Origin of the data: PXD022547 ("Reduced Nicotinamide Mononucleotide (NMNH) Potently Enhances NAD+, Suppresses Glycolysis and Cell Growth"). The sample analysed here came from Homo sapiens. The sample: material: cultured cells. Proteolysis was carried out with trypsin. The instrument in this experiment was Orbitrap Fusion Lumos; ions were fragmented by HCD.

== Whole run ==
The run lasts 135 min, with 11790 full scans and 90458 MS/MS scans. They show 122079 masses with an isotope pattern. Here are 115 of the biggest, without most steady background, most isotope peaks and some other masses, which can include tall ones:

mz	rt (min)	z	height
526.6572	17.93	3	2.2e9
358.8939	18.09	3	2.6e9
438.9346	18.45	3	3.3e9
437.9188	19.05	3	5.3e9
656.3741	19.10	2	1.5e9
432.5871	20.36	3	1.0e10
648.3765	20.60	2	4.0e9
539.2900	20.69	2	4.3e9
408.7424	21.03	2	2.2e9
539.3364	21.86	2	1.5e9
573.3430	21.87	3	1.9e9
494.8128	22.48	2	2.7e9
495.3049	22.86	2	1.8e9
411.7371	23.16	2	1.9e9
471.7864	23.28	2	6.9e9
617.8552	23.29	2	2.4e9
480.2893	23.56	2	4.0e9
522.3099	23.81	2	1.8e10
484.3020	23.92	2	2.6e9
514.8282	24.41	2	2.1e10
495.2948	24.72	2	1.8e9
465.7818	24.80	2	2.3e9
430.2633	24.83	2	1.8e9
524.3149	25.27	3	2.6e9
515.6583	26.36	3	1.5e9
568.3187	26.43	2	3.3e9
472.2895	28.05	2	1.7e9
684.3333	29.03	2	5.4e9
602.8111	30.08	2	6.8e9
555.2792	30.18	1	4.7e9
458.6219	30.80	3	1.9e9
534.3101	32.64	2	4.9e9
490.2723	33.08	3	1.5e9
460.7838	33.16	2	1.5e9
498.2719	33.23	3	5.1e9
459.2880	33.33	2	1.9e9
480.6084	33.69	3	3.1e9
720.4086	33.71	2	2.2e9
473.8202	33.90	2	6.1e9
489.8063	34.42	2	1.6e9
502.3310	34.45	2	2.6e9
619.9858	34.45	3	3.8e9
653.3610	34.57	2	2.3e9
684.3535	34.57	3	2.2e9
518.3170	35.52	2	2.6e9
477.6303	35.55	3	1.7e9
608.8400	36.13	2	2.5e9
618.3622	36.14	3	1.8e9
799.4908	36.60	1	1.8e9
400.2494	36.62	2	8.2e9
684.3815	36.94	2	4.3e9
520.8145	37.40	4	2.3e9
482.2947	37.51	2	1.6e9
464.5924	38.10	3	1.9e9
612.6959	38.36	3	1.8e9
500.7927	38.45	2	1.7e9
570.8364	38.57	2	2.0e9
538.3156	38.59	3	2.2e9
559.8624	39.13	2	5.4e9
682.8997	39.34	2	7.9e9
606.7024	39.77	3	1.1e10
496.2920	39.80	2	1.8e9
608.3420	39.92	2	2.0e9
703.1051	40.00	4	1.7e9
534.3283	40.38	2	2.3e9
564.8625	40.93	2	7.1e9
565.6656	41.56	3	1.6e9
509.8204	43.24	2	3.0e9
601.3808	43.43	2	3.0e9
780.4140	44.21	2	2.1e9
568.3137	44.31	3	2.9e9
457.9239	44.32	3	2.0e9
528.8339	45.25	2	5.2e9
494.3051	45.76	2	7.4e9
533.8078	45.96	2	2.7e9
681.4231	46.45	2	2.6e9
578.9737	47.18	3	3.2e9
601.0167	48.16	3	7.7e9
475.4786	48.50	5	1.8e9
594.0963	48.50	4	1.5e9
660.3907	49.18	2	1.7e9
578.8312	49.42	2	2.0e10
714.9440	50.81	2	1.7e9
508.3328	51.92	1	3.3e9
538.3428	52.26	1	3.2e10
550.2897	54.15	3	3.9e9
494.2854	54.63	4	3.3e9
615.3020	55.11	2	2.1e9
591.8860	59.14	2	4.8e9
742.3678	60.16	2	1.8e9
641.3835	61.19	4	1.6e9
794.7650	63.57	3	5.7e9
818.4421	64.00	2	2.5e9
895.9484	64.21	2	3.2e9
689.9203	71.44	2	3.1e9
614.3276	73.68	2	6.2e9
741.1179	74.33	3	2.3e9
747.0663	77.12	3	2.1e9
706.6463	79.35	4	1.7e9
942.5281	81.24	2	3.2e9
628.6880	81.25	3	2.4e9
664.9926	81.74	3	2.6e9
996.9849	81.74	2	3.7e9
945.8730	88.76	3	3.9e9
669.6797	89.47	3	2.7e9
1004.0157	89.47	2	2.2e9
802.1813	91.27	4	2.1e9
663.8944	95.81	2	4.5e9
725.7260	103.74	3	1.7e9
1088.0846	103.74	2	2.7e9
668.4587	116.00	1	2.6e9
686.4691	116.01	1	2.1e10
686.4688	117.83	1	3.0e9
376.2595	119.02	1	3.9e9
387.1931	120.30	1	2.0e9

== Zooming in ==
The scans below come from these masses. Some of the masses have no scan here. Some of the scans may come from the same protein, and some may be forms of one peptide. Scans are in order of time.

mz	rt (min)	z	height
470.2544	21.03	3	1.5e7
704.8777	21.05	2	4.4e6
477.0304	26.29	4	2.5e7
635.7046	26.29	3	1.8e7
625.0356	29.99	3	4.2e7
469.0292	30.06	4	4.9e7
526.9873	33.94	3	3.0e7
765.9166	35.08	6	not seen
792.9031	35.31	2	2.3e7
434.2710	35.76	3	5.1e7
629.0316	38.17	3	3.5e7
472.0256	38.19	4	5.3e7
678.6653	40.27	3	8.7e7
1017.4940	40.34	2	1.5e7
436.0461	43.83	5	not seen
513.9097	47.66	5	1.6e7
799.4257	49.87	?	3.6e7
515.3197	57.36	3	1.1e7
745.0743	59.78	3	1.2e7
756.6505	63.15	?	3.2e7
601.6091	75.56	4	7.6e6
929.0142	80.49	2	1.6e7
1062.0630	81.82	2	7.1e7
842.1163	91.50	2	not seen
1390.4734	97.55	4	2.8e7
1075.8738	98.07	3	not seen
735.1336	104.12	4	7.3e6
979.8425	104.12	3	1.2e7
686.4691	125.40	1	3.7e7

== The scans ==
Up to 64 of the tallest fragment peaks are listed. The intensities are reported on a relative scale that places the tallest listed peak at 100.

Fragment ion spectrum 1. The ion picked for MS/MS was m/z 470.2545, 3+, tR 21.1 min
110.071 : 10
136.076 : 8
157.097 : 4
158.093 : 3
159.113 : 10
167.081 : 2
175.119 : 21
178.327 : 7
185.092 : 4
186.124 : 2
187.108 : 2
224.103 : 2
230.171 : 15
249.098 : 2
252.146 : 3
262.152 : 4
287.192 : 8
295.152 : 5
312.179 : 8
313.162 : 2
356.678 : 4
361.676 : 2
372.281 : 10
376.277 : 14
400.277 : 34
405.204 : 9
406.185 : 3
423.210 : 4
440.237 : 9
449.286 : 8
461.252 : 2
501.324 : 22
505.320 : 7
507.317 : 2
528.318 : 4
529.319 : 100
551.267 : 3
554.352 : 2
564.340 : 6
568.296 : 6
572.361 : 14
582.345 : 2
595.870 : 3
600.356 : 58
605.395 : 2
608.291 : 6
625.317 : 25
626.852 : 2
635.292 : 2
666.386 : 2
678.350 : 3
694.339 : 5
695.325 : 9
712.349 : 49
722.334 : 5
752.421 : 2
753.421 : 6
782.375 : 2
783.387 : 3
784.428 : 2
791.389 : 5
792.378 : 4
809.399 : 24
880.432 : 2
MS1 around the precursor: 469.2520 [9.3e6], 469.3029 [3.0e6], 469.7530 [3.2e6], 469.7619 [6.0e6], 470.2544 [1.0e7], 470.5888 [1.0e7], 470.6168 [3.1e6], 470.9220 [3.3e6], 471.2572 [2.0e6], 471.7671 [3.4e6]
What each peak is: 175.119 is y1; 312.179 is y2; 440.237 is y3; 568.296 is y4; 625.317 is y5; 313.162 is y5 2+; 712.349 is y6; 356.678 is y6 2+; 809.399 is y7; 405.204 is y7 2+; 880.432 is y8; 287.192 is b1; 400.277 is b2; 529.319 is b3; 600.356 is b4; 158.093 is y1-NH3; 295.152 is y2-NH3; 423.210 is y3-NH3; 551.267 is y4-NH3; 608.291 is y5-NH3; 694.339 is y6-H2O; 695.325 is y6-NH3; 791.389 is y7-H2O; 792.378 is y7-NH3; 582.345 is b4-H2O; 372.281 is a2; 501.324 is a3; 572.361 is a4; 157.097 is internal-PS-CO; 167.081 is internal-PS-H2O; 185.092 is internal-PS; 635.292 is internal-PSGQQH; 110.071 is imm H; 230.171 is whole tag
Peptide: [TMT6plex]-GLEAPSGQQHR
Est. probability: 99%
From: Unconventional myosin-IXb (MYO9B, Q13459)

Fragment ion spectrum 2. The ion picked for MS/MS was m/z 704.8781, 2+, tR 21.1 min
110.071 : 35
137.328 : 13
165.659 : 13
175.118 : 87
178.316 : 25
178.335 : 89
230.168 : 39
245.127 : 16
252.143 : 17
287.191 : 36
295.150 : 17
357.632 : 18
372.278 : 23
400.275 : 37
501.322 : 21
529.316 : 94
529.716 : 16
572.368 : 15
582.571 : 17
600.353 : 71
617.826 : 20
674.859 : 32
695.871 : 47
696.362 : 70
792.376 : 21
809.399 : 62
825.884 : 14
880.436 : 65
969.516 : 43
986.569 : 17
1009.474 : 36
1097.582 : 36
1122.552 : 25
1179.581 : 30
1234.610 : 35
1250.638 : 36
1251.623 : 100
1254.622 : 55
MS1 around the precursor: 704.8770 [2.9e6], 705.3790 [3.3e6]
Same neutral mass as scan 1, at another charge and at about the same time. Recurring here: that scan's b1, b2, b3, b4, y1, y7 and y8.
What each peak is: 175.118 is y1; 809.399 is y7; 880.436 is y8; 1009.474 is y9; 1122.552 is y10; 287.191 is b1; 400.275 is b2; 529.316 is b3; 600.353 is b4; 969.516 is b8; 1097.582 is b9; 617.826 is b10 2+; 295.150 is y2-NH3; 792.376 is y7-NH3; 372.278 is a2; 501.322 is a3; 695.871 is prec-H2O 2+; 696.362 is prec-NH3 2+; 110.071 is imm H; 230.168 is whole tag
Peptide: [TMT6plex]-GLEAPSGQQHR
Est. probability: 99%
From: Unconventional myosin-IXb (MYO9B, Q13459)

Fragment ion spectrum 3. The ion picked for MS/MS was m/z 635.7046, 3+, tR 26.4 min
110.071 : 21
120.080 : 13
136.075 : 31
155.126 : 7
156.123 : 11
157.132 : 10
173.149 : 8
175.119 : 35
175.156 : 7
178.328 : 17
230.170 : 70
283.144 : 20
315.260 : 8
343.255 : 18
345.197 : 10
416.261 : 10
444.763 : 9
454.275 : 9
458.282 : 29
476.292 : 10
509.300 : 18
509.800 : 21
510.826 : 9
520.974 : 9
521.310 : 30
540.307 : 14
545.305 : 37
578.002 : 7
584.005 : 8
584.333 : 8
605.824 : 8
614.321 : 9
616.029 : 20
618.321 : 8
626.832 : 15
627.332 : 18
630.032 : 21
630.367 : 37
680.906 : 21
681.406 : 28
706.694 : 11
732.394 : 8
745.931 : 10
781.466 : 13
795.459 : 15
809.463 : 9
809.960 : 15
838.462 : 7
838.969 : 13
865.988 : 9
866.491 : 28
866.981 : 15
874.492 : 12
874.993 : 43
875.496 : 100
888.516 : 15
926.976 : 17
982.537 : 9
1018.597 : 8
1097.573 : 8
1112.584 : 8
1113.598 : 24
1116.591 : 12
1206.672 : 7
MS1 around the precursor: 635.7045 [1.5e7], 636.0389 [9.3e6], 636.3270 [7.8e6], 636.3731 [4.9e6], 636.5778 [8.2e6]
What each peak is: 175.119 is y1; 416.261 is y3; 545.305 is y4; 509.300 is y6 2+; 520.974 is y9 3+; 345.197 is b1; 888.516 is b4; 444.763 is b4 2+; 680.906 is b6 2+; 809.463 is b8 2+; 865.988 is b9 2+; 630.032 is prec-NH3 3+; 230.170 is whole tag; 509.800 is y6 2+ isotope; 630.367 is prec-NH3 3+ isotope; 681.406 is b6 2+ isotope; 809.960 is b8 2+ isotope
Peptide: [TMT6plex]-DK[TMT6plex]ADK[TMT6plex]DEQIR
Est. probability: 99%
From: DNA repair protein RAD50 (RAD50, Q92878)

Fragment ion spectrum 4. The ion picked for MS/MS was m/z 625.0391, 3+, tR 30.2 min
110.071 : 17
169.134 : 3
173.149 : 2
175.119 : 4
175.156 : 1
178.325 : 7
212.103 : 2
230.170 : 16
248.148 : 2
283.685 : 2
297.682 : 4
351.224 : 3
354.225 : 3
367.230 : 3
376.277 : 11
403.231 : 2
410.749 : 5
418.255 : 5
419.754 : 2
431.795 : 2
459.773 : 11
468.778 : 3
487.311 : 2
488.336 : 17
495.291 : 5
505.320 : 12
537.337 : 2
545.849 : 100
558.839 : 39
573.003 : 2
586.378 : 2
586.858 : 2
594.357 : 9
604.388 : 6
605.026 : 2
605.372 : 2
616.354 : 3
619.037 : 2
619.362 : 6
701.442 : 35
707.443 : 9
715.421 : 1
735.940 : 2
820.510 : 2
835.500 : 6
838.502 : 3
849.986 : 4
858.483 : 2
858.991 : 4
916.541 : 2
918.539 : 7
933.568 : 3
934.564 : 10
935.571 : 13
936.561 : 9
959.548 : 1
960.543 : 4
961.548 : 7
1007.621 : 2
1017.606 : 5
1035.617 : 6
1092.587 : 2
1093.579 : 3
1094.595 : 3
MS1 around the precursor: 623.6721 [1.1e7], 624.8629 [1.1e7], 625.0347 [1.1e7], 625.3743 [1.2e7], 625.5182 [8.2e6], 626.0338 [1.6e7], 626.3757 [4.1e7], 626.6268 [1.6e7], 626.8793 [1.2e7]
What each peak is: 376.277 is y1; 505.320 is y2; 604.388 is y3; 701.442 is y4; 351.224 is y4 2+; 838.502 is y5; 419.754 is y5 2+; 367.230 is b1; 495.291 is b2; 248.148 is b2 2+; 594.357 is b3; 297.682 is b3 2+; 707.443 is b4; 354.225 is b4 2+; 835.500 is b5; 418.255 is b5 2+; 468.778 is b6 2+; 1035.617 is b7; 487.311 is y2-H2O; 586.378 is y3-H2O; 410.749 is y5-H2O 2+; 918.539 is b6-H2O; 459.773 is b6-H2O 2+; 1017.606 is b7-H2O; 1007.621 is a7; 619.037 is prec-H2O 3+; 619.362 is prec-NH3 3+; 110.071 is imm H; 230.170 is whole tag
Peptide: [TMT6plex]-HQVIQTVHPVEK[TMT6plex]
Est. probability: 99%
From: Activity-dependent neuroprotector homeobox protein (ADNP, Q9H2P0)

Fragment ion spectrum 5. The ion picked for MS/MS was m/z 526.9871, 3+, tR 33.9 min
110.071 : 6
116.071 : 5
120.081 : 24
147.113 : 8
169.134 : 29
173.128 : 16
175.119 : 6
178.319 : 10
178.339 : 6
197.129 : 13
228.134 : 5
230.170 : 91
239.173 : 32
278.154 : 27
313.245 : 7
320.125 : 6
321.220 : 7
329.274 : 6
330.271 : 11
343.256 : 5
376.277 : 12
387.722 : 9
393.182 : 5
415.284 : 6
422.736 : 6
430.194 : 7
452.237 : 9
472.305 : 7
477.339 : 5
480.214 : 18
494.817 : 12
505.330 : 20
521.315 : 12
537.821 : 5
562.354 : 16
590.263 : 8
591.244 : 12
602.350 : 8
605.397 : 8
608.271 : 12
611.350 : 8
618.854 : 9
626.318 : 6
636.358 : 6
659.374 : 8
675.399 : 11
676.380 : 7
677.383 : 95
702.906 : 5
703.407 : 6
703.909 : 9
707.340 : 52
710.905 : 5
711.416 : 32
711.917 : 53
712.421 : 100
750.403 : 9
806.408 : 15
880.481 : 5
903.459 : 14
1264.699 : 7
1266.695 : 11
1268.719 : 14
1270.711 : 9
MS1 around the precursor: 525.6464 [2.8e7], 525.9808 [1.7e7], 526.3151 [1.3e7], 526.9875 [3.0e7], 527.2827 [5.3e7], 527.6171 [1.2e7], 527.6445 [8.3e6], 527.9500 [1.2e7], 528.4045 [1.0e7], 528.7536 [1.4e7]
What each peak is: none made
Peptide: not identified

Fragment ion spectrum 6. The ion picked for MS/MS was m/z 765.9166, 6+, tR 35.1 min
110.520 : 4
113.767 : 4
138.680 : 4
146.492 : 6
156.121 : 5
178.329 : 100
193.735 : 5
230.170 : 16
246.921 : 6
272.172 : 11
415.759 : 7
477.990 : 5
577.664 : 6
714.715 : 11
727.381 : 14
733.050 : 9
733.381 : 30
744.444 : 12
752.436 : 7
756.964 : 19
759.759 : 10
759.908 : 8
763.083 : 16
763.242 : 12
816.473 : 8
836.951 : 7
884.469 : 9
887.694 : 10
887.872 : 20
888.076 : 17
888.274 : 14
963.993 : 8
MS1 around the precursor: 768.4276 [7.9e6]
What each peak is: none made
Peptide: unassigned

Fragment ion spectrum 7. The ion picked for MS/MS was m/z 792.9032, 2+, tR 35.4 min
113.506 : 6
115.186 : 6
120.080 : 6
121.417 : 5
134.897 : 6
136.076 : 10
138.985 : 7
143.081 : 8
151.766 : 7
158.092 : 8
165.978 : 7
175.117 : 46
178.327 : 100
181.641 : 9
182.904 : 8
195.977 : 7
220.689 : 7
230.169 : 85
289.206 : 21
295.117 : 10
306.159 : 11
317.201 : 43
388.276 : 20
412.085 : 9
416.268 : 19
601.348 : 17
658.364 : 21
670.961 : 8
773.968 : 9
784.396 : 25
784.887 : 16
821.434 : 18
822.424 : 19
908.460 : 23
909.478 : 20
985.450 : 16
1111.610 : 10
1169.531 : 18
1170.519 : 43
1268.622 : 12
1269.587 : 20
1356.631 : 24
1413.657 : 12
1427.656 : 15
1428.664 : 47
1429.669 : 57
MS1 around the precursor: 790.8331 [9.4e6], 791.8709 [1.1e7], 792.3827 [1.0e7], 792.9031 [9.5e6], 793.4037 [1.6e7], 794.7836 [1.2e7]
What each peak is: 175.117 is y1; 306.159 is y2; 1169.531 is y11; 1268.622 is y12; 317.201 is b1; 416.268 is b2; 601.348 is b4; 658.364 is b5; 821.434 is b6; 908.460 is b7; 158.092 is y1-NH3; 289.206 is a1; 388.276 is a2; 784.396 is prec-NH3 2+; 136.076 is imm Y; 230.169 is whole tag
Peptide: [TMT6plex]-SVGQGYSVGQSMR
Est. probability: 99%
From: Activity-dependent neuroprotector homeobox protein (ADNP, Q9H2P0)

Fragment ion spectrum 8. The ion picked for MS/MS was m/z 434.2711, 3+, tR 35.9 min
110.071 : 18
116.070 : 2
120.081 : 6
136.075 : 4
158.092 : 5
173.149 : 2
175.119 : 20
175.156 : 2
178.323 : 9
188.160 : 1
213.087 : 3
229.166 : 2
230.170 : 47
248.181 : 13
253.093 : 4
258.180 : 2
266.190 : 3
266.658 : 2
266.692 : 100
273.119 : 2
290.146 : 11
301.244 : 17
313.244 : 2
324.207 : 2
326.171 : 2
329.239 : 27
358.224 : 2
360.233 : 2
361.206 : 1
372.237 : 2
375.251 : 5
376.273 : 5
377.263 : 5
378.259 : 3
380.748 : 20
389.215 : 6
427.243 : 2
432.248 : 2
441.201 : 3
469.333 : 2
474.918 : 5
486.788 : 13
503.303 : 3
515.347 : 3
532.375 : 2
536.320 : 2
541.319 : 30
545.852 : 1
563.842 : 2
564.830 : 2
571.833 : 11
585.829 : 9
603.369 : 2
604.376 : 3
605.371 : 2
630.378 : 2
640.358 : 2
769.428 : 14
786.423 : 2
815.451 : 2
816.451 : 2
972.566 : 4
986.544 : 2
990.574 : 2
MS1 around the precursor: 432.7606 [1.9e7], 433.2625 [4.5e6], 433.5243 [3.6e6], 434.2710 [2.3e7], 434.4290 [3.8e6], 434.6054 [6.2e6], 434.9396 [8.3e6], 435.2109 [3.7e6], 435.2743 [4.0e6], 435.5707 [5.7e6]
What each peak is: 175.119 is y1; 532.375 is y2; 266.692 is y2 2+; 324.207 is y3 2+; 380.748 is y4 2+; 972.566 is y6; 486.788 is y6 2+; 329.239 is b1; 541.319 is b3; 769.428 is b5; 563.842 is b6 2+; 158.092 is y1-NH3; 515.347 is y2-NH3; 258.180 is y2-NH3 2+; 630.378 is y3-NH3; 372.237 is y4-NH3 2+; 301.244 is a1; 213.087 is internal-PD; 326.171 is internal-PDL; 441.201 is internal-PDLD; 230.170 is whole tag
Peptide: [TMT6plex]-VPDLDK[TMT6plex]R
Est. probability: 95%
From: Gamma-aminobutyric acid receptor-associated protein-like 1 (GABARAPL1, Q9H0R8)

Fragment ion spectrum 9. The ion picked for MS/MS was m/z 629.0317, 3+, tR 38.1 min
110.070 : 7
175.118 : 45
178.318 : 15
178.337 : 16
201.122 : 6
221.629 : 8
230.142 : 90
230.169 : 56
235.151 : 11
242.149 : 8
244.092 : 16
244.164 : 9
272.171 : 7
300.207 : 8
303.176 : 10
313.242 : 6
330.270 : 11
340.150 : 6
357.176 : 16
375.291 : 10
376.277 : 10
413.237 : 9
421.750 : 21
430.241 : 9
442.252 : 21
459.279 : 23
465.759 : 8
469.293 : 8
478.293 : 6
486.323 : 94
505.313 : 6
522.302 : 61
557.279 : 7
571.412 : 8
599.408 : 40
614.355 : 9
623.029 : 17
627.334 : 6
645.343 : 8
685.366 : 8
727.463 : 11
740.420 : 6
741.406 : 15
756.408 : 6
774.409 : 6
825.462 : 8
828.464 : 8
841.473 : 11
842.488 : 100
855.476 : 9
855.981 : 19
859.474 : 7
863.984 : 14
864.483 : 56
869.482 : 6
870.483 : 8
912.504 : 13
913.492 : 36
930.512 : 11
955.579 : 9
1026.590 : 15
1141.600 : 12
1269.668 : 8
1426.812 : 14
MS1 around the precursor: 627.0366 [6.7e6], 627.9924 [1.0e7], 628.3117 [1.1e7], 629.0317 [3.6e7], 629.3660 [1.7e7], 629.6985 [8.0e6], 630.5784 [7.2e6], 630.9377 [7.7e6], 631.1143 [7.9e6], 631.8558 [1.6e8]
What each peak is: 175.118 is y1; 459.279 is y3; 230.142 is y3 2+; 645.343 is y5; 859.474 is y7; 430.241 is y7 2+; 930.512 is y8; 465.759 is y8 2+; 522.302 is y9 2+; 486.323 is b2; 599.408 is b3; 300.207 is b3 2+; 727.463 is b4; 842.488 is b5; 421.750 is b5 2+; 955.579 is b6; 478.293 is b6 2+; 1426.812 is b11; 855.981 is b13 2+; 442.252 is y3-NH3; 221.629 is y3-NH3 2+; 557.279 is y4-NH3; 627.334 is y5-H2O; 740.420 is y6-H2O; 741.406 is y6-NH3; 912.504 is y8-H2O; 913.492 is y8-NH3; 1141.600 is y10-NH3; 469.293 is b2-NH3; 235.151 is b2-NH3 2+; 825.462 is b5-NH3; 413.237 is b5-NH3 2+; 330.270 is a1; 571.412 is a3; 623.029 is prec-H2O 3+; 242.149 is internal-QL; 244.092 is internal-QD; 357.176 is internal-LQD; 230.169 is whole tag
Peptide: [TMT6plex]-KQLQDIATLADQRR
Est. probability: 85%
Not ruled out: K[TMT6plex]QLQDIATLADQRR (confidence 10%)
From: Importin-7 (IPO7, O95373)

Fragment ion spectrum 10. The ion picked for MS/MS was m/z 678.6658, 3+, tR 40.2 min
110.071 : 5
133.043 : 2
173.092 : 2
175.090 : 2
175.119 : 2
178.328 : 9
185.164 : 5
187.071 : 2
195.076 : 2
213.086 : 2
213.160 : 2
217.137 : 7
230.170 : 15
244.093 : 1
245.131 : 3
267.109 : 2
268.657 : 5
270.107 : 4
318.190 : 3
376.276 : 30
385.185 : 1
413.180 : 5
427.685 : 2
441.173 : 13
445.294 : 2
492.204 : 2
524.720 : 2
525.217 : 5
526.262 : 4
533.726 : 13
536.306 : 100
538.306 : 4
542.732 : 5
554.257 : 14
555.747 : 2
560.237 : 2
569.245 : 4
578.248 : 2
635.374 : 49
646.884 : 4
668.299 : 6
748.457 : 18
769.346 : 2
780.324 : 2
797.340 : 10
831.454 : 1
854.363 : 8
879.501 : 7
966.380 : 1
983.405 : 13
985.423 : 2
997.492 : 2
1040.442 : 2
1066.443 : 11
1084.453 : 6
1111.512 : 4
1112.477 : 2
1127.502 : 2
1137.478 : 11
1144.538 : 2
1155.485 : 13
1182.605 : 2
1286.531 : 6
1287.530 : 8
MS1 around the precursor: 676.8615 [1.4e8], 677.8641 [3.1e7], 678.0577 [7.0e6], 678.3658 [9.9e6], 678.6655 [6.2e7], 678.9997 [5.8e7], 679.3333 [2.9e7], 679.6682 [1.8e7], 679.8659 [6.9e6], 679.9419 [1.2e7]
What each peak is: 376.276 is y1; 536.306 is y2; 268.657 is y2 2+; 635.374 is y3; 318.190 is y3 2+; 748.457 is y4; 879.501 is y5; 441.173 is b4; 554.257 is b5; 668.299 is b6; 797.340 is b7; 854.363 is b8; 427.685 is b8 2+; 983.405 is b9; 492.204 is b9 2+; 1084.453 is b10; 542.732 is b10 2+; 1155.485 is b11; 578.248 is b11 2+; 1286.531 is b12; 966.380 is b9-NH3; 1066.443 is b10-H2O; 533.726 is b10-H2O 2+; 1137.478 is b11-H2O; 569.245 is b11-H2O 2+; 413.180 is a4; 526.262 is a5; 769.346 is a7; 1127.502 is a11; 173.092 is internal-TA; 185.164 is internal-LV-CO; 187.071 is internal-EG; 213.160 is internal-LV; 217.137 is internal-ML-CO; 244.093 is internal-NE; 245.131 is internal-ML; 267.109 is internal-EH; 110.071 is imm H; 133.043 is imm C(cam); 230.170 is whole tag; 1287.530 is b12 isotope
Peptide: SSEHINEGETAMLVC[Carbamidomethyl]K[TMT6plex]
Est. probability: 99%
From: Basigin (BSG, P35613)

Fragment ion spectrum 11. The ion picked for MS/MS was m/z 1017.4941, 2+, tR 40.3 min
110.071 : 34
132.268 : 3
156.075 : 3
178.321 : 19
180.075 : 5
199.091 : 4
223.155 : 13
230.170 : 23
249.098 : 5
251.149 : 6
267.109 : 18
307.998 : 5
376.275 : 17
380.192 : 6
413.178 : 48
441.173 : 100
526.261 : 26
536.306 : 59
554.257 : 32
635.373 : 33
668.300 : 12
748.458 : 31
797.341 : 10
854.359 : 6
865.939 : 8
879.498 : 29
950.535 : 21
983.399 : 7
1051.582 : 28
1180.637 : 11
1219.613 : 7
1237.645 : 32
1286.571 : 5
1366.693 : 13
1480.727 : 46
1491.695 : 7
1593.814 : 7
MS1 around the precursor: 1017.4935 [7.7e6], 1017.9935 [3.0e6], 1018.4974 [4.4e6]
The same neutral mass as scan 10, at another charge and at about the same time. Shared peaks include scan 10's b7, b8, b9, y1, y2, y3, y4 and y5.
What each peak is: 376.275 is y1; 536.306 is y2; 635.373 is y3; 748.458 is y4; 879.498 is y5; 950.535 is y6; 1051.582 is y7; 1237.645 is y9; 1366.693 is y10; 1480.727 is y11; 1593.814 is y12; 865.939 is y13 2+; 441.173 is b4; 554.257 is b5; 668.300 is b6; 797.341 is b7; 854.359 is b8; 983.399 is b9; 413.178 is a4; 526.261 is a5; 223.155 is internal-HI-CO; 249.098 is internal-EH-H2O; 251.149 is internal-HI; 267.109 is internal-EH; 380.192 is internal-EHI; 110.071 is imm H; 230.170 is whole tag
Peptide: SSEHINEGETAMLVC[Carbamidomethyl]K[TMT6plex]
Est. probability: 99%
From: Basigin (BSG, P35613)

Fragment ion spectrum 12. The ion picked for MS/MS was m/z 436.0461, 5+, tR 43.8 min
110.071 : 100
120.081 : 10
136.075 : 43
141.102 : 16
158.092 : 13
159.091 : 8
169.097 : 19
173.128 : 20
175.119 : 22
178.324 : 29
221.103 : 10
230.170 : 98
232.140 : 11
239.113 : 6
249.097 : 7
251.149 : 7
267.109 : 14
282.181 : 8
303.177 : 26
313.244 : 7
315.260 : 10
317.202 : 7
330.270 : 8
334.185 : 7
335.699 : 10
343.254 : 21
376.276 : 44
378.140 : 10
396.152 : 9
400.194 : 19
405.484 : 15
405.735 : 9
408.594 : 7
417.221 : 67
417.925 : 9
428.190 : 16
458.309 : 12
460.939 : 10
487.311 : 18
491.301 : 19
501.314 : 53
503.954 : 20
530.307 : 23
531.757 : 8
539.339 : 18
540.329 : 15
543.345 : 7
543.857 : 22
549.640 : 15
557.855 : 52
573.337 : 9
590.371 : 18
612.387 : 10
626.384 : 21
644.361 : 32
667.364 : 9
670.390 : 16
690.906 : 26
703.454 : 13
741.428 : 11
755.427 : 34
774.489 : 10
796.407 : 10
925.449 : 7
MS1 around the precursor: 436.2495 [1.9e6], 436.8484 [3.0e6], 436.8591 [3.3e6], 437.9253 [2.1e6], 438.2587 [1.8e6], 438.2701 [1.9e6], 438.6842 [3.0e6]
What each peak is: 175.119 is y1; 232.140 is y2; 303.177 is y3; 417.221 is y4; 530.307 is y5; 667.364 is y6; 334.185 is y6 2+; 796.407 is y7; 925.449 is y8; 531.757 is y9 2+; 343.254 is b1; 644.361 is b3; 501.314 is b4 2+; 557.855 is b5 2+; 626.384 is b6 2+; 417.925 is b6 3+; 690.906 is b7 2+; 460.939 is b7 3+; 755.427 is b8 2+; 503.954 is b8 3+; 549.640 is b9 3+; 158.092 is y1-NH3; 400.194 is y4-NH3; 315.260 is a1; 239.113 is internal-HE-CO; 249.097 is internal-HE-H2O; 251.149 is internal-LH; 267.109 is internal-HE; 378.140 is internal-HEE-H2O; 396.152 is internal-HEE; 110.071 is imm H; 159.091 is imm W; 230.170 is whole tag
Peptide: [TMT6plex]-IWDK[TMT6plex]LHEEHINAGR
Est. probability: 99%
From: Syntaxin-17 (STX17, P56962)

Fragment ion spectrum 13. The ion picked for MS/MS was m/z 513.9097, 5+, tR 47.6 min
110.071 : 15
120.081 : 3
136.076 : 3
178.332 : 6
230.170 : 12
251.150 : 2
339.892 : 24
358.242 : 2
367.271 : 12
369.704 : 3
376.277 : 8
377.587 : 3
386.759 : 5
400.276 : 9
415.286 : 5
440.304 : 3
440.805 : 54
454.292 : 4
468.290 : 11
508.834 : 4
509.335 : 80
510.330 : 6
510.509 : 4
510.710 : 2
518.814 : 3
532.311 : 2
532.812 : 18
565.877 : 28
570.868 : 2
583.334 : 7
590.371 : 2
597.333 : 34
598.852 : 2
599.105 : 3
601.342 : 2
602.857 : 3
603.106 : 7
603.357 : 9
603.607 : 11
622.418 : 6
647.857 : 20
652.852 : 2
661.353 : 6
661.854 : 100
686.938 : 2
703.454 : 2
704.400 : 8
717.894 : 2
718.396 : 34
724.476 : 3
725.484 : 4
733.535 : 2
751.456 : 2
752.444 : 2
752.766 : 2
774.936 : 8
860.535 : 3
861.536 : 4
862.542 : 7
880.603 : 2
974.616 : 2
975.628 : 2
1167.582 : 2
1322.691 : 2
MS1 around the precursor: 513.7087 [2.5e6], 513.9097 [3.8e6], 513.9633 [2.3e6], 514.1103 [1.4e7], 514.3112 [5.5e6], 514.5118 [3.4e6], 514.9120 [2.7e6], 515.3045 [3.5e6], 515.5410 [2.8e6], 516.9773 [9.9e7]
What each peak is: 376.277 is y1; 733.535 is y2; 367.271 is y2 2+; 880.603 is y3; 440.805 is y3 2+; 509.335 is y4 2+; 339.892 is y4 3+; 565.877 is y5 2+; 377.587 is y5 3+; 622.418 is y6 2+; 415.286 is y6 3+; 686.938 is y7 2+; 751.456 is y8 2+; 386.759 is b3 2+; 468.290 is b4 2+; 532.812 is b5 2+; 597.333 is b6 2+; 1322.691 is b7; 661.854 is b7 2+; 718.396 is b8 2+; 774.936 is b9 2+; 652.852 is b7-H2O 2+; 510.509 is prec-NH3 5+; 251.150 is internal-IH; 110.071 is imm H; 120.081 is imm F; 136.076 is imm Y; 230.170 is whole tag; 510.710 is prec-NH3 5+ isotope
Peptide: [TMT6plex]-QK[TMT6plex]GYEEEIIHFK[TMT6plex]K[TMT6plex]
Est. probability: 99%
From: DNA repair protein RAD50 (RAD50, Q92878)

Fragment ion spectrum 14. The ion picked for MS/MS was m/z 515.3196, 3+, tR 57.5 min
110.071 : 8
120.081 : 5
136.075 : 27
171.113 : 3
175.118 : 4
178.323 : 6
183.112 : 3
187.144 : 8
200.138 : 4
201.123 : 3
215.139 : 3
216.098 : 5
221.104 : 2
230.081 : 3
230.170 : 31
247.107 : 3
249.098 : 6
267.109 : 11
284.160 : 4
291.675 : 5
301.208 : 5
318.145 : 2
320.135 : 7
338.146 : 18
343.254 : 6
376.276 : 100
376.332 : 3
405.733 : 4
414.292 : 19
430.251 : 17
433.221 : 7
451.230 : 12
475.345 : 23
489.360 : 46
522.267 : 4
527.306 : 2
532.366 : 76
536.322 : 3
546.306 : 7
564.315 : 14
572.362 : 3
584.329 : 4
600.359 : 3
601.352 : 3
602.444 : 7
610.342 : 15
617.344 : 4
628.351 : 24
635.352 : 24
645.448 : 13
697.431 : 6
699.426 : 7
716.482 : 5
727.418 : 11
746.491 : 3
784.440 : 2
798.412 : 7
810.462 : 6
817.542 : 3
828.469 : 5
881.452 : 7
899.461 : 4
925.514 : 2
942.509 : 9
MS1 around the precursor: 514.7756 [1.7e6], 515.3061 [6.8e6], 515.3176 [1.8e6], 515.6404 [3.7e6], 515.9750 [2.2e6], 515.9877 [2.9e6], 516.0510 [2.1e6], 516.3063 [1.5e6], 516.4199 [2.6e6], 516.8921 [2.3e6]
What each peak is: 376.276 is y1; 489.360 is y2; 602.444 is y3; 716.482 is y4; 817.542 is y5; 301.208 is b1; 430.251 is b2; 527.306 is b3; 628.351 is b4; 727.418 is b5; 828.469 is b6; 942.509 is b7; 610.342 is b4-H2O; 810.462 is b6-H2O; 600.359 is a4; 699.426 is a5; 230.170 is whole tag
Peptide: [TMT6plex]-AEPTVTNILK[TMT6plex]
Est. probability: 99%
From: Mediator of RNA polymerase II transcription subunit 24 (MED24, O75448)

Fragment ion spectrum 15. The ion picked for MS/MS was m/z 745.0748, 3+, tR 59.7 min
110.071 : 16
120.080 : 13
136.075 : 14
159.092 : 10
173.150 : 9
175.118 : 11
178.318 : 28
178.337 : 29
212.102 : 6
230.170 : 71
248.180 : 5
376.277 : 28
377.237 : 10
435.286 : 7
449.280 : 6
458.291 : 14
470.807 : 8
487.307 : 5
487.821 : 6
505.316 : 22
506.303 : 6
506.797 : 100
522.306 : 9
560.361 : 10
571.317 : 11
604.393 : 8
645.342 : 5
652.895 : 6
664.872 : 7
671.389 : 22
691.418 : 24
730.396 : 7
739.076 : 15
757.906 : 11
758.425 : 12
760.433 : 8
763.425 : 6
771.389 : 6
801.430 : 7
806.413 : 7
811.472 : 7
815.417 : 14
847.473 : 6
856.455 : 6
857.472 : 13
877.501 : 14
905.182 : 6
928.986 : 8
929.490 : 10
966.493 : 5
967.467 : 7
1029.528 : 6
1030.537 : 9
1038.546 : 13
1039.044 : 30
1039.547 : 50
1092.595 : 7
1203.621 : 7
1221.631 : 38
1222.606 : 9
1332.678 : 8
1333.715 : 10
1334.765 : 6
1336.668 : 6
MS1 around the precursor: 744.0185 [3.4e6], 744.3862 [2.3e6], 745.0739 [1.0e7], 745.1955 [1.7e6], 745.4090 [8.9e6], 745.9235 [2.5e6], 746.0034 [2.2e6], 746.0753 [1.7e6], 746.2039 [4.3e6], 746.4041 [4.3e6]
What each peak is: 376.277 is y1; 505.316 is y2; 604.393 is y3; 691.418 is y4; 877.501 is y5; 1092.595 is y8; 1221.631 is y9; 1336.668 is y10; 847.473 is y11 2+; 928.986 is y12 2+; 377.237 is b1; 449.280 is b3 2+; 506.797 is b4 2+; 571.317 is b5 2+; 815.417 is b10 2+; 929.490 is b12 2+; 487.307 is y2-H2O; 1203.621 is y9-H2O; 806.413 is b10-H2O 2+; 856.455 is b11-NH3 2+; 739.076 is prec-H2O 3+; 120.080 is imm F; 136.075 is imm Y; 159.092 is imm W; 230.170 is whole tag
Peptide: [TMT6plex]-FYK[TMT6plex]N[Deamidated]EGGTWSVEK[TMT6plex]
Est. probability: 99%
From: Methanethiol oxidase (SELENBP1, Q13228)

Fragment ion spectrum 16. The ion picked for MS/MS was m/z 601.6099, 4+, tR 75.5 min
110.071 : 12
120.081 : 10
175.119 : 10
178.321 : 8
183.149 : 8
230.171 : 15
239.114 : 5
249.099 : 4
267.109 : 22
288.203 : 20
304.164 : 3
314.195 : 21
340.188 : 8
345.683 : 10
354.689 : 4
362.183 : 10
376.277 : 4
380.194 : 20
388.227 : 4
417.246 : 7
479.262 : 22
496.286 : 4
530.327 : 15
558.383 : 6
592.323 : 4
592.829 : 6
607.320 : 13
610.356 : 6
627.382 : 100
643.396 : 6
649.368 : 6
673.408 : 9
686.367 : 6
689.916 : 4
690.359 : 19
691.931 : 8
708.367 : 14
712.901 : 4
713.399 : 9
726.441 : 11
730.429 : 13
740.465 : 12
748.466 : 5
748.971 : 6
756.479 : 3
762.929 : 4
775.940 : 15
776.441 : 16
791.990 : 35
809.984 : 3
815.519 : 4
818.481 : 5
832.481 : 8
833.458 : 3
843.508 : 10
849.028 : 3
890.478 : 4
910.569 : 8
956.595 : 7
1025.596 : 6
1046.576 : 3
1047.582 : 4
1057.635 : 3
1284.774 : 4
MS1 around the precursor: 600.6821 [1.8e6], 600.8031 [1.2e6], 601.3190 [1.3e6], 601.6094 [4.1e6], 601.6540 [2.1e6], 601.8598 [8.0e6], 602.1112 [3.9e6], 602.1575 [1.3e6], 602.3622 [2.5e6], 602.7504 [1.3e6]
What each peak is: 175.119 is y1; 288.203 is y2; 417.246 is y3; 530.327 is y4; 627.382 is y5; 314.195 is y5 2+; 740.465 is y6; 910.569 is y8; 1025.596 is y9; 691.931 is y10 2+; 748.466 is y11 2+; 791.990 is y12 2+; 267.109 is b2; 380.194 is b3; 479.262 is b4; 607.320 is b5; 304.164 is b5 2+; 708.367 is b6; 354.689 is b6 2+; 689.916 is b10 2+; 775.940 is b12 2+; 832.481 is b13 2+; 610.356 is y5-NH3; 249.099 is b2-H2O; 362.183 is b3-H2O; 690.359 is b6-H2O; 345.683 is b6-H2O 2+; 890.478 is b8-H2O; 239.114 is a2; 340.188 is internal-PLE; 558.383 is internal-SLK[TMT6plex]; 643.396 is internal-LK[TMT6plex]DG; 673.408 is internal-SLK[TMT6plex]D; 110.071 is imm H; 230.171 is whole tag; 748.971 is y11 2+ isotope; 776.441 is b12 2+ isotope
Peptide: HEIVQTLSLK[TMT6plex]DGLIPLEIR
Est. probability: 99%
From: Methanethiol oxidase (SELENBP1, Q13228)

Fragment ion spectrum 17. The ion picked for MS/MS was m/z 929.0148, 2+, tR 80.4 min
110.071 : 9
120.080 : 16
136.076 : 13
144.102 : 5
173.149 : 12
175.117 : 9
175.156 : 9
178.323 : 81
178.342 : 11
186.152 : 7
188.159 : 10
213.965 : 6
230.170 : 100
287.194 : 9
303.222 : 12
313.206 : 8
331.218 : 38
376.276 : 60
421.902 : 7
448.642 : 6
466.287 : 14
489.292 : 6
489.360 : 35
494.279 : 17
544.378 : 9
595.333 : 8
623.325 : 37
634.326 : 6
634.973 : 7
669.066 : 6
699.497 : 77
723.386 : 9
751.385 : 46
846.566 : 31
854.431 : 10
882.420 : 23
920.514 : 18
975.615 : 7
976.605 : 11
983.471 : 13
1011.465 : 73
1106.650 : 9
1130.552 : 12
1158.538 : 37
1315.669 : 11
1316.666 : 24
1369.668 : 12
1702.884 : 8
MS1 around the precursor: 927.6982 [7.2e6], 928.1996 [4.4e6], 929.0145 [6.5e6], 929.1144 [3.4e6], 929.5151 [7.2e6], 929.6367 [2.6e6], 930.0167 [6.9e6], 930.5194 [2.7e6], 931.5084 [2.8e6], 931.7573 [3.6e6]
What each peak is: 376.276 is y1; 489.360 is y2; 699.497 is y4; 846.566 is y5; 975.615 is y6; 1106.650 is y7; 331.218 is b1; 494.279 is b2; 623.325 is b3; 751.385 is b4; 882.420 is b5; 1011.465 is b6; 1158.538 is b7; 303.222 is a1; 466.287 is a2; 595.333 is a3; 723.386 is a4; 854.431 is a5; 983.471 is a6; 120.080 is imm F; 136.076 is imm Y; 230.170 is whole tag
Peptide: [TMT6plex]-TYEQMEFPLLK[TMT6plex]
Est. probability: 99%
From: Activity-dependent neuroprotector homeobox protein (ADNP, Q9H2P0)

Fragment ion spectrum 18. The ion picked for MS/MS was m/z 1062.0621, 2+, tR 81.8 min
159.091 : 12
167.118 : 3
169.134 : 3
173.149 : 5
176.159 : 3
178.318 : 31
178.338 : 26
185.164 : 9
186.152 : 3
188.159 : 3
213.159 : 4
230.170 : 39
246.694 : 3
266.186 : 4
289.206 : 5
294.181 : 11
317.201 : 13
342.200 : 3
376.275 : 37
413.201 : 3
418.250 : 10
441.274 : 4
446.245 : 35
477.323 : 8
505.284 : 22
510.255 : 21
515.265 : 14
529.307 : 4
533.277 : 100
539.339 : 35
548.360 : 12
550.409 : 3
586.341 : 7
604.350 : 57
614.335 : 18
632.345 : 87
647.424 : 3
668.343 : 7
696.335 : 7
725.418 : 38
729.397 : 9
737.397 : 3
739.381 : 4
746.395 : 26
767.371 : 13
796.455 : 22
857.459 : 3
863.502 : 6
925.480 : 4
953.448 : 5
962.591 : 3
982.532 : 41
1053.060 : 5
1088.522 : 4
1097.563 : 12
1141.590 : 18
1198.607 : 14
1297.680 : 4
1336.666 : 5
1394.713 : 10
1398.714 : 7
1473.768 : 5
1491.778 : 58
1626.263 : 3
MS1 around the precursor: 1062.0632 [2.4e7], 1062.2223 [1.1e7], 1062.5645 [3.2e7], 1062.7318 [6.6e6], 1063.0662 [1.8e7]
What each peak is: 376.275 is y1; 539.339 is y2; 725.418 is y3; 796.455 is y4; 982.532 is y5; 1097.563 is y6; 1198.607 is y7; 1297.680 is y8; 1491.778 is y10; 746.395 is y10 2+; 317.201 is b1; 446.245 is b2; 533.277 is b3; 632.345 is b4; 729.397 is b5; 1141.590 is b9; 1398.714 is b11; 1473.768 is y10-H2O; 737.397 is y10-H2O 2+; 515.265 is b3-H2O; 614.335 is b4-H2O; 289.206 is a1; 418.250 is a2; 505.284 is a3; 604.350 is a4; 1053.060 is prec-H2O 2+; 294.181 is internal-VPP; 413.201 is internal-ESVP; 510.255 is internal-PPVTD; 696.335 is internal-PPVTDW; 159.091 is imm W; 230.170 is whole tag
Peptide: [TMT6plex]-SESVPPVTDWAWYK[TMT6plex]
Est. probability: 99%
From: Basigin (BSG, P35613)

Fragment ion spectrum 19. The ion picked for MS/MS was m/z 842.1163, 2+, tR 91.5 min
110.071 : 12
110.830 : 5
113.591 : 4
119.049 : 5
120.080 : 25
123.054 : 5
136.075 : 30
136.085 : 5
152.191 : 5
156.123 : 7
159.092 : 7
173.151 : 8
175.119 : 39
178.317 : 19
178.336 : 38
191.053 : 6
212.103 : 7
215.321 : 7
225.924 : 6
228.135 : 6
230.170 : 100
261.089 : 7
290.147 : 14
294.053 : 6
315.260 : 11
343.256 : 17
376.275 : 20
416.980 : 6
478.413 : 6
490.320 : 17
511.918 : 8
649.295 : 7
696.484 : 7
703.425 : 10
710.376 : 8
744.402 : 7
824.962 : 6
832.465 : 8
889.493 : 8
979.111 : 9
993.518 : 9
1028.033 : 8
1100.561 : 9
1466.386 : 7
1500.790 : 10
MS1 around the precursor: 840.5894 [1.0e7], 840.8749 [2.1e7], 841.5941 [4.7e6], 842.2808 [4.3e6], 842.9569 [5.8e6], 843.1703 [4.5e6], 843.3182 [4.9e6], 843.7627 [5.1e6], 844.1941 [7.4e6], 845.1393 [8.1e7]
What each peak is: none made
Peptide: no reliable match

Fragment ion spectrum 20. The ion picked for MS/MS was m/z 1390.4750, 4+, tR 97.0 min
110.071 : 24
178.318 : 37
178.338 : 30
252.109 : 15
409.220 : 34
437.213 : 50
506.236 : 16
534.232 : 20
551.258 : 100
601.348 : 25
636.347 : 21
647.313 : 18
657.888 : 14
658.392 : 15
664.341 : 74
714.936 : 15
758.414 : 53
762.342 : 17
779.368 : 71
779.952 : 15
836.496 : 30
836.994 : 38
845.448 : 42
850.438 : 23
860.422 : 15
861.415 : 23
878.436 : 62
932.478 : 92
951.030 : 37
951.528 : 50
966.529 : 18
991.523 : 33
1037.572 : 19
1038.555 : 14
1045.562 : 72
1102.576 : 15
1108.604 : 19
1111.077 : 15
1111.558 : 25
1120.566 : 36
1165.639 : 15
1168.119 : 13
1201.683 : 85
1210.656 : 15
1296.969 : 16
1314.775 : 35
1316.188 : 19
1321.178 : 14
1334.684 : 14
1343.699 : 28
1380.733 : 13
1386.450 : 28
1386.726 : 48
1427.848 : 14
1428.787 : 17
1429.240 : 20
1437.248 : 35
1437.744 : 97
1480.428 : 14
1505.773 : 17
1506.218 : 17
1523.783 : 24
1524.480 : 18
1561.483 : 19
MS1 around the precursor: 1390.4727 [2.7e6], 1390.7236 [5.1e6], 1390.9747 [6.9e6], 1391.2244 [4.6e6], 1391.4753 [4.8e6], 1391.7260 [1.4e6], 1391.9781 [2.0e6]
What each peak is: none made
Peptide: unidentified

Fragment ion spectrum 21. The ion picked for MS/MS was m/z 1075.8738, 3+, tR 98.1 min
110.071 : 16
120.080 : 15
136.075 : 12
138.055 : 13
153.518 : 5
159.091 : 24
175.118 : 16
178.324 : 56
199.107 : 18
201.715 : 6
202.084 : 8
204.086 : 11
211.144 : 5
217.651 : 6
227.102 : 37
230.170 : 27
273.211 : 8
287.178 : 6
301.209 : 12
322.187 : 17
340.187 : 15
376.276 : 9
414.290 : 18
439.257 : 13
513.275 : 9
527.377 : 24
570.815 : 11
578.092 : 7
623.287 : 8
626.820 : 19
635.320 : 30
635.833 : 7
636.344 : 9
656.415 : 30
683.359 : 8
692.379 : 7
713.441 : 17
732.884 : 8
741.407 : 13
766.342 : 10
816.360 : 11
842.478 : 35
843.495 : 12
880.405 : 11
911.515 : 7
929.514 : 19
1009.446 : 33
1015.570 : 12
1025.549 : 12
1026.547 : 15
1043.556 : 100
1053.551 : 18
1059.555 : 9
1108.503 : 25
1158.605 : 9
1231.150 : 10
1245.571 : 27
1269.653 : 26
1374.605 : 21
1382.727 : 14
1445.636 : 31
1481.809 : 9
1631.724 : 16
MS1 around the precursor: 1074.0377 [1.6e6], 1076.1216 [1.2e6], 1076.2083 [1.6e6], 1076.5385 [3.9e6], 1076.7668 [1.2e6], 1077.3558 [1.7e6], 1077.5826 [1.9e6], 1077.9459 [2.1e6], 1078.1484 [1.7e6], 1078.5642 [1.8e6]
What each peak is: 175.118 is y1; 322.187 is y2; 635.320 is y5; 766.342 is y6; 880.405 is y7; 1009.446 is y8; 1108.503 is y9; 1245.571 is y10; 623.287 is y10 2+; 1374.605 is y11; 1445.636 is y12; 1631.724 is y13; 816.360 is y13 2+; 301.209 is b1; 414.290 is b2; 527.377 is b3; 656.415 is b4; 713.441 is b5; 842.478 is b6; 929.514 is b7; 1043.556 is b8; 1269.653 is b10; 1382.727 is b11; 1481.809 is b12; 1059.555 is b17 2+; 911.515 is b7-H2O; 1025.549 is b8-H2O; 1026.547 is b8-NH3; 273.211 is a1; 199.107 is internal-PE-CO; 202.084 is internal-SN; 227.102 is internal-PE; 340.187 is internal-PEI; 439.257 is internal-PEIV; 110.071 is imm H; 120.080 is imm F; 159.091 is imm W; 230.170 is whole tag
Peptide: [TMT6plex]-ALLEGESNPEIVIWAEHVENMPSEFR
Est. probability: 99%
From: Synemin (SYNM, O15061)

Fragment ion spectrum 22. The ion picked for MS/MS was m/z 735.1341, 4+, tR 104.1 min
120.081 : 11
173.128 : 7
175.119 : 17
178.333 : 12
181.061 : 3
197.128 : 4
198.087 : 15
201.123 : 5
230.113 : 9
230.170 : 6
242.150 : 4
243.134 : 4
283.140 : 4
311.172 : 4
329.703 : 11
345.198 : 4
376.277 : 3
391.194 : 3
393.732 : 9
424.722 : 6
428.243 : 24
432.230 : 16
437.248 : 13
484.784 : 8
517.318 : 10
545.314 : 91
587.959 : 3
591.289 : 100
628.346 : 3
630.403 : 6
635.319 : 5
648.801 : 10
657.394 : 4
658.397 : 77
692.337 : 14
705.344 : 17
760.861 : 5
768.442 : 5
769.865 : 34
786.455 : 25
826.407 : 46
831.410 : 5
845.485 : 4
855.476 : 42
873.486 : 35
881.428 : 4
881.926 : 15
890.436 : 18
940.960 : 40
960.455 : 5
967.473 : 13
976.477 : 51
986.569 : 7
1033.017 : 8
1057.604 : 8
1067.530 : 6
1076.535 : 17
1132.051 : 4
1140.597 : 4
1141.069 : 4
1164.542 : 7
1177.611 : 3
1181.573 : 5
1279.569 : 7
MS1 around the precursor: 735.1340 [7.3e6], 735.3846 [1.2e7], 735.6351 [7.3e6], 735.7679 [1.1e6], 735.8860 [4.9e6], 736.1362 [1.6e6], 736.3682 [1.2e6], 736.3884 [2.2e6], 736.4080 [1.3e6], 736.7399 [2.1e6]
What each peak is: 175.119 is y1; 391.194 is y3; 635.319 is y5; 692.337 is y6; 424.722 is y7 2+; 1181.573 is y10; 591.289 is y10 2+; 648.801 is y11 2+; 705.344 is y12 2+; 769.865 is y13 2+; 826.407 is y14 2+; 890.436 is y15 2+; 940.960 is y16 2+; 976.477 is y17 2+; 1033.017 is y18 2+; 1076.535 is y19 2+; 345.198 is b1; 432.230 is b2; 545.314 is b3; 658.397 is b4; 786.455 is b5; 873.486 is b6; 986.569 is b7; 1057.604 is b8; 831.410 is y7-NH3; 960.455 is y8-NH3; 1164.542 is y10-NH3; 1279.569 is y11-NH3; 760.861 is y13-H2O 2+; 881.428 is y15-H2O 2+; 881.926 is y15-NH3 2+; 967.473 is y17-H2O 2+; 1067.530 is y19-H2O 2+; 1132.051 is y20-NH3 2+; 768.442 is b5-H2O; 855.476 is b6-H2O; 517.318 is a3; 630.403 is a4; 173.128 is internal-SL-CO; 201.123 is internal-SL; 230.113 is internal-TQ; 242.150 is internal-IQ; 243.134 is internal-LE; 120.081 is imm F; 230.170 is whole tag
Peptide: [TMT6plex]-DSLIQSLATQLELDGFERGPFSER
Est. probability: 99%
From: DNA repair protein RAD50 (RAD50, Q92878)

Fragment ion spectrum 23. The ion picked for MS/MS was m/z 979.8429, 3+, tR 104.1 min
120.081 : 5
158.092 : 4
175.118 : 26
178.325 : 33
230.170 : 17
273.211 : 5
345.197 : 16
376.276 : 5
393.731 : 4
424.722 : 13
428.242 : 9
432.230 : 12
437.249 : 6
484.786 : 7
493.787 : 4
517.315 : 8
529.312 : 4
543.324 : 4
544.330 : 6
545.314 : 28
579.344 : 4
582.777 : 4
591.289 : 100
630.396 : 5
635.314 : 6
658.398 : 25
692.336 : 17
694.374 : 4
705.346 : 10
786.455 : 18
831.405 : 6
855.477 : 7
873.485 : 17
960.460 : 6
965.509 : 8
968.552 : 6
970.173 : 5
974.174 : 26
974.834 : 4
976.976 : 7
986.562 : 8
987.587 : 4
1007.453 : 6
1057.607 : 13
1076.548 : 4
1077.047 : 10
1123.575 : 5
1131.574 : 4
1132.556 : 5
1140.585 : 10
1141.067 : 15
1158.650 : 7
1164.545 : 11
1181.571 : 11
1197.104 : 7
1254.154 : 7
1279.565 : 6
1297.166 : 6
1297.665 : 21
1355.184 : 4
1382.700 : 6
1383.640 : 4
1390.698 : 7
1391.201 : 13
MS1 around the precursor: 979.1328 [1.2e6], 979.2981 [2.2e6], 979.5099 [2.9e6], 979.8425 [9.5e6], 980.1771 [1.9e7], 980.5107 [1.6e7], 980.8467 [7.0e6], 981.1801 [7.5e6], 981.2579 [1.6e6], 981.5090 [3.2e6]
Same neutral mass as scan 22, at another charge and at about the same time. Shared peaks include scan 22's y1, y5, y6, y7 2+, y10, y10 2+, y12 2+ and y19 2+.
What each peak is: 175.118 is y1; 635.314 is y5; 692.336 is y6; 424.722 is y7 2+; 1181.571 is y10; 591.289 is y10 2+; 705.346 is y12 2+; 1076.548 is y19 2+; 1197.104 is y21 2+; 1297.166 is y23 2+; 345.197 is b1; 432.230 is b2; 545.314 is b3; 658.398 is b4; 786.455 is b5; 873.485 is b6; 986.562 is b7; 1057.607 is b8; 1158.650 is b9; 158.092 is y1-NH3; 831.405 is y7-NH3; 960.460 is y8-NH3; 1164.545 is y10-NH3; 582.777 is y10-NH3 2+; 1279.565 is y11-NH3; 855.477 is b6-H2O; 968.552 is b7-H2O; 517.315 is a3; 974.174 is prec-NH3 3+; 120.081 is imm F; 230.170 is whole tag; 1077.047 is y19 2+ isotope
Peptide: [TMT6plex]-DSLIQSLATQLELDGFERGPFSER
Est. probability: 99%
From: DNA repair protein RAD50 (RAD50, Q92878)

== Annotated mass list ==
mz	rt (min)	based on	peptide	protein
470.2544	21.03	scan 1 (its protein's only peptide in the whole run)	[TMT6plex]-GLEAPSGQQHR	MYO9B (rests on one peptide)
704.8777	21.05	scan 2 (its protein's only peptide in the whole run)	[TMT6plex]-GLEAPSGQQHR	MYO9B (rests on one peptide)
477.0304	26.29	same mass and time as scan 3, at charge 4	[TMT6plex]-DK[TMT6plex]ADK[TMT6plex]DEQIR	RAD50
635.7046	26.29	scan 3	[TMT6plex]-DK[TMT6plex]ADK[TMT6plex]DEQIR	RAD50
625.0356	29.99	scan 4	[TMT6plex]-HQVIQTVHPVEK[TMT6plex]	ADNP
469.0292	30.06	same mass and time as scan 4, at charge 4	[TMT6plex]-HQVIQTVHPVEK[TMT6plex]	ADNP
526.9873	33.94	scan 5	unknown	-
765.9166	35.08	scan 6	unknown	-
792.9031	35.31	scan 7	[TMT6plex]-SVGQGYSVGQSMR	ADNP
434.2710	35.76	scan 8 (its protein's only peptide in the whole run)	[TMT6plex]-VPDLDK[TMT6plex]R	GABARAPL1 (rests on one peptide)
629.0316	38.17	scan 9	[TMT6plex]-KQLQDIATLADQRR (site uncertain)	IPO7
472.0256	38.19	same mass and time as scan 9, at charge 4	[TMT6plex]-KQLQDIATLADQRR (site uncertain)	IPO7
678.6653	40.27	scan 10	SSEHINEGETAMLVC[Carbamidomethyl]K[TMT6plex]	BSG
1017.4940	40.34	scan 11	SSEHINEGETAMLVC[Carbamidomethyl]K[TMT6plex]	BSG
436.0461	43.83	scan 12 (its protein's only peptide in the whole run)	[TMT6plex]-IWDK[TMT6plex]LHEEHINAGR	STX17 (rests on one peptide)
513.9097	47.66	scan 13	[TMT6plex]-QK[TMT6plex]GYEEEIIHFK[TMT6plex]K[TMT6plex]	RAD50
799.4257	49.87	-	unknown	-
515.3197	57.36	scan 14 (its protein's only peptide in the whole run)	[TMT6plex]-AEPTVTNILK[TMT6plex]	MED24 (rests on one peptide)
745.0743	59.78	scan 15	[TMT6plex]-FYK[TMT6plex]N[Deamidated]EGGTWSVEK[TMT6plex]	SELENBP1
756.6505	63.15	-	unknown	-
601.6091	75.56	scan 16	HEIVQTLSLK[TMT6plex]DGLIPLEIR	SELENBP1
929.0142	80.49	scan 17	[TMT6plex]-TYEQMEFPLLK[TMT6plex]	ADNP
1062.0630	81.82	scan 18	[TMT6plex]-SESVPPVTDWAWYK[TMT6plex]	BSG
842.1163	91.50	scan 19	unknown	-
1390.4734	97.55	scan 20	unknown	-
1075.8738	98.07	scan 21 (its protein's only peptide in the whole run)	[TMT6plex]-ALLEGESNPEIVIWAEHVENMPSEFR	SYNM (rests on one peptide)
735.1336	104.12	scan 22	[TMT6plex]-DSLIQSLATQLELDGFERGPFSER	RAD50
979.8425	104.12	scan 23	[TMT6plex]-DSLIQSLATQLELDGFERGPFSER	RAD50
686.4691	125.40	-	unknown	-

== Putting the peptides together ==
- Scans 3, 13, 22 and 23: 3 peptides of DNA repair protein RAD50 (RAD50, Q92878). These scans cover residues 368-391, 544-553 and 1078-1090 of its 1312 residues.
- Scans 4, 7 and 17: 3 peptides of Activity-dependent neuroprotector homeobox protein (ADNP, Q9H2P0). These scans cover residues 336-348, 647-658 and 718-728 of its 1102 residues.
- Scans 10, 11 and 18: 2 peptides of Basigin (BSG, P35613). These scans cover residues 228-257 of its 385 residues.
- Scans 15 and 16: 2 peptides of Methanethiol oxidase (SELENBP1, Q13228). These scans cover residues 236-254 and 277-289 of its 472 residues.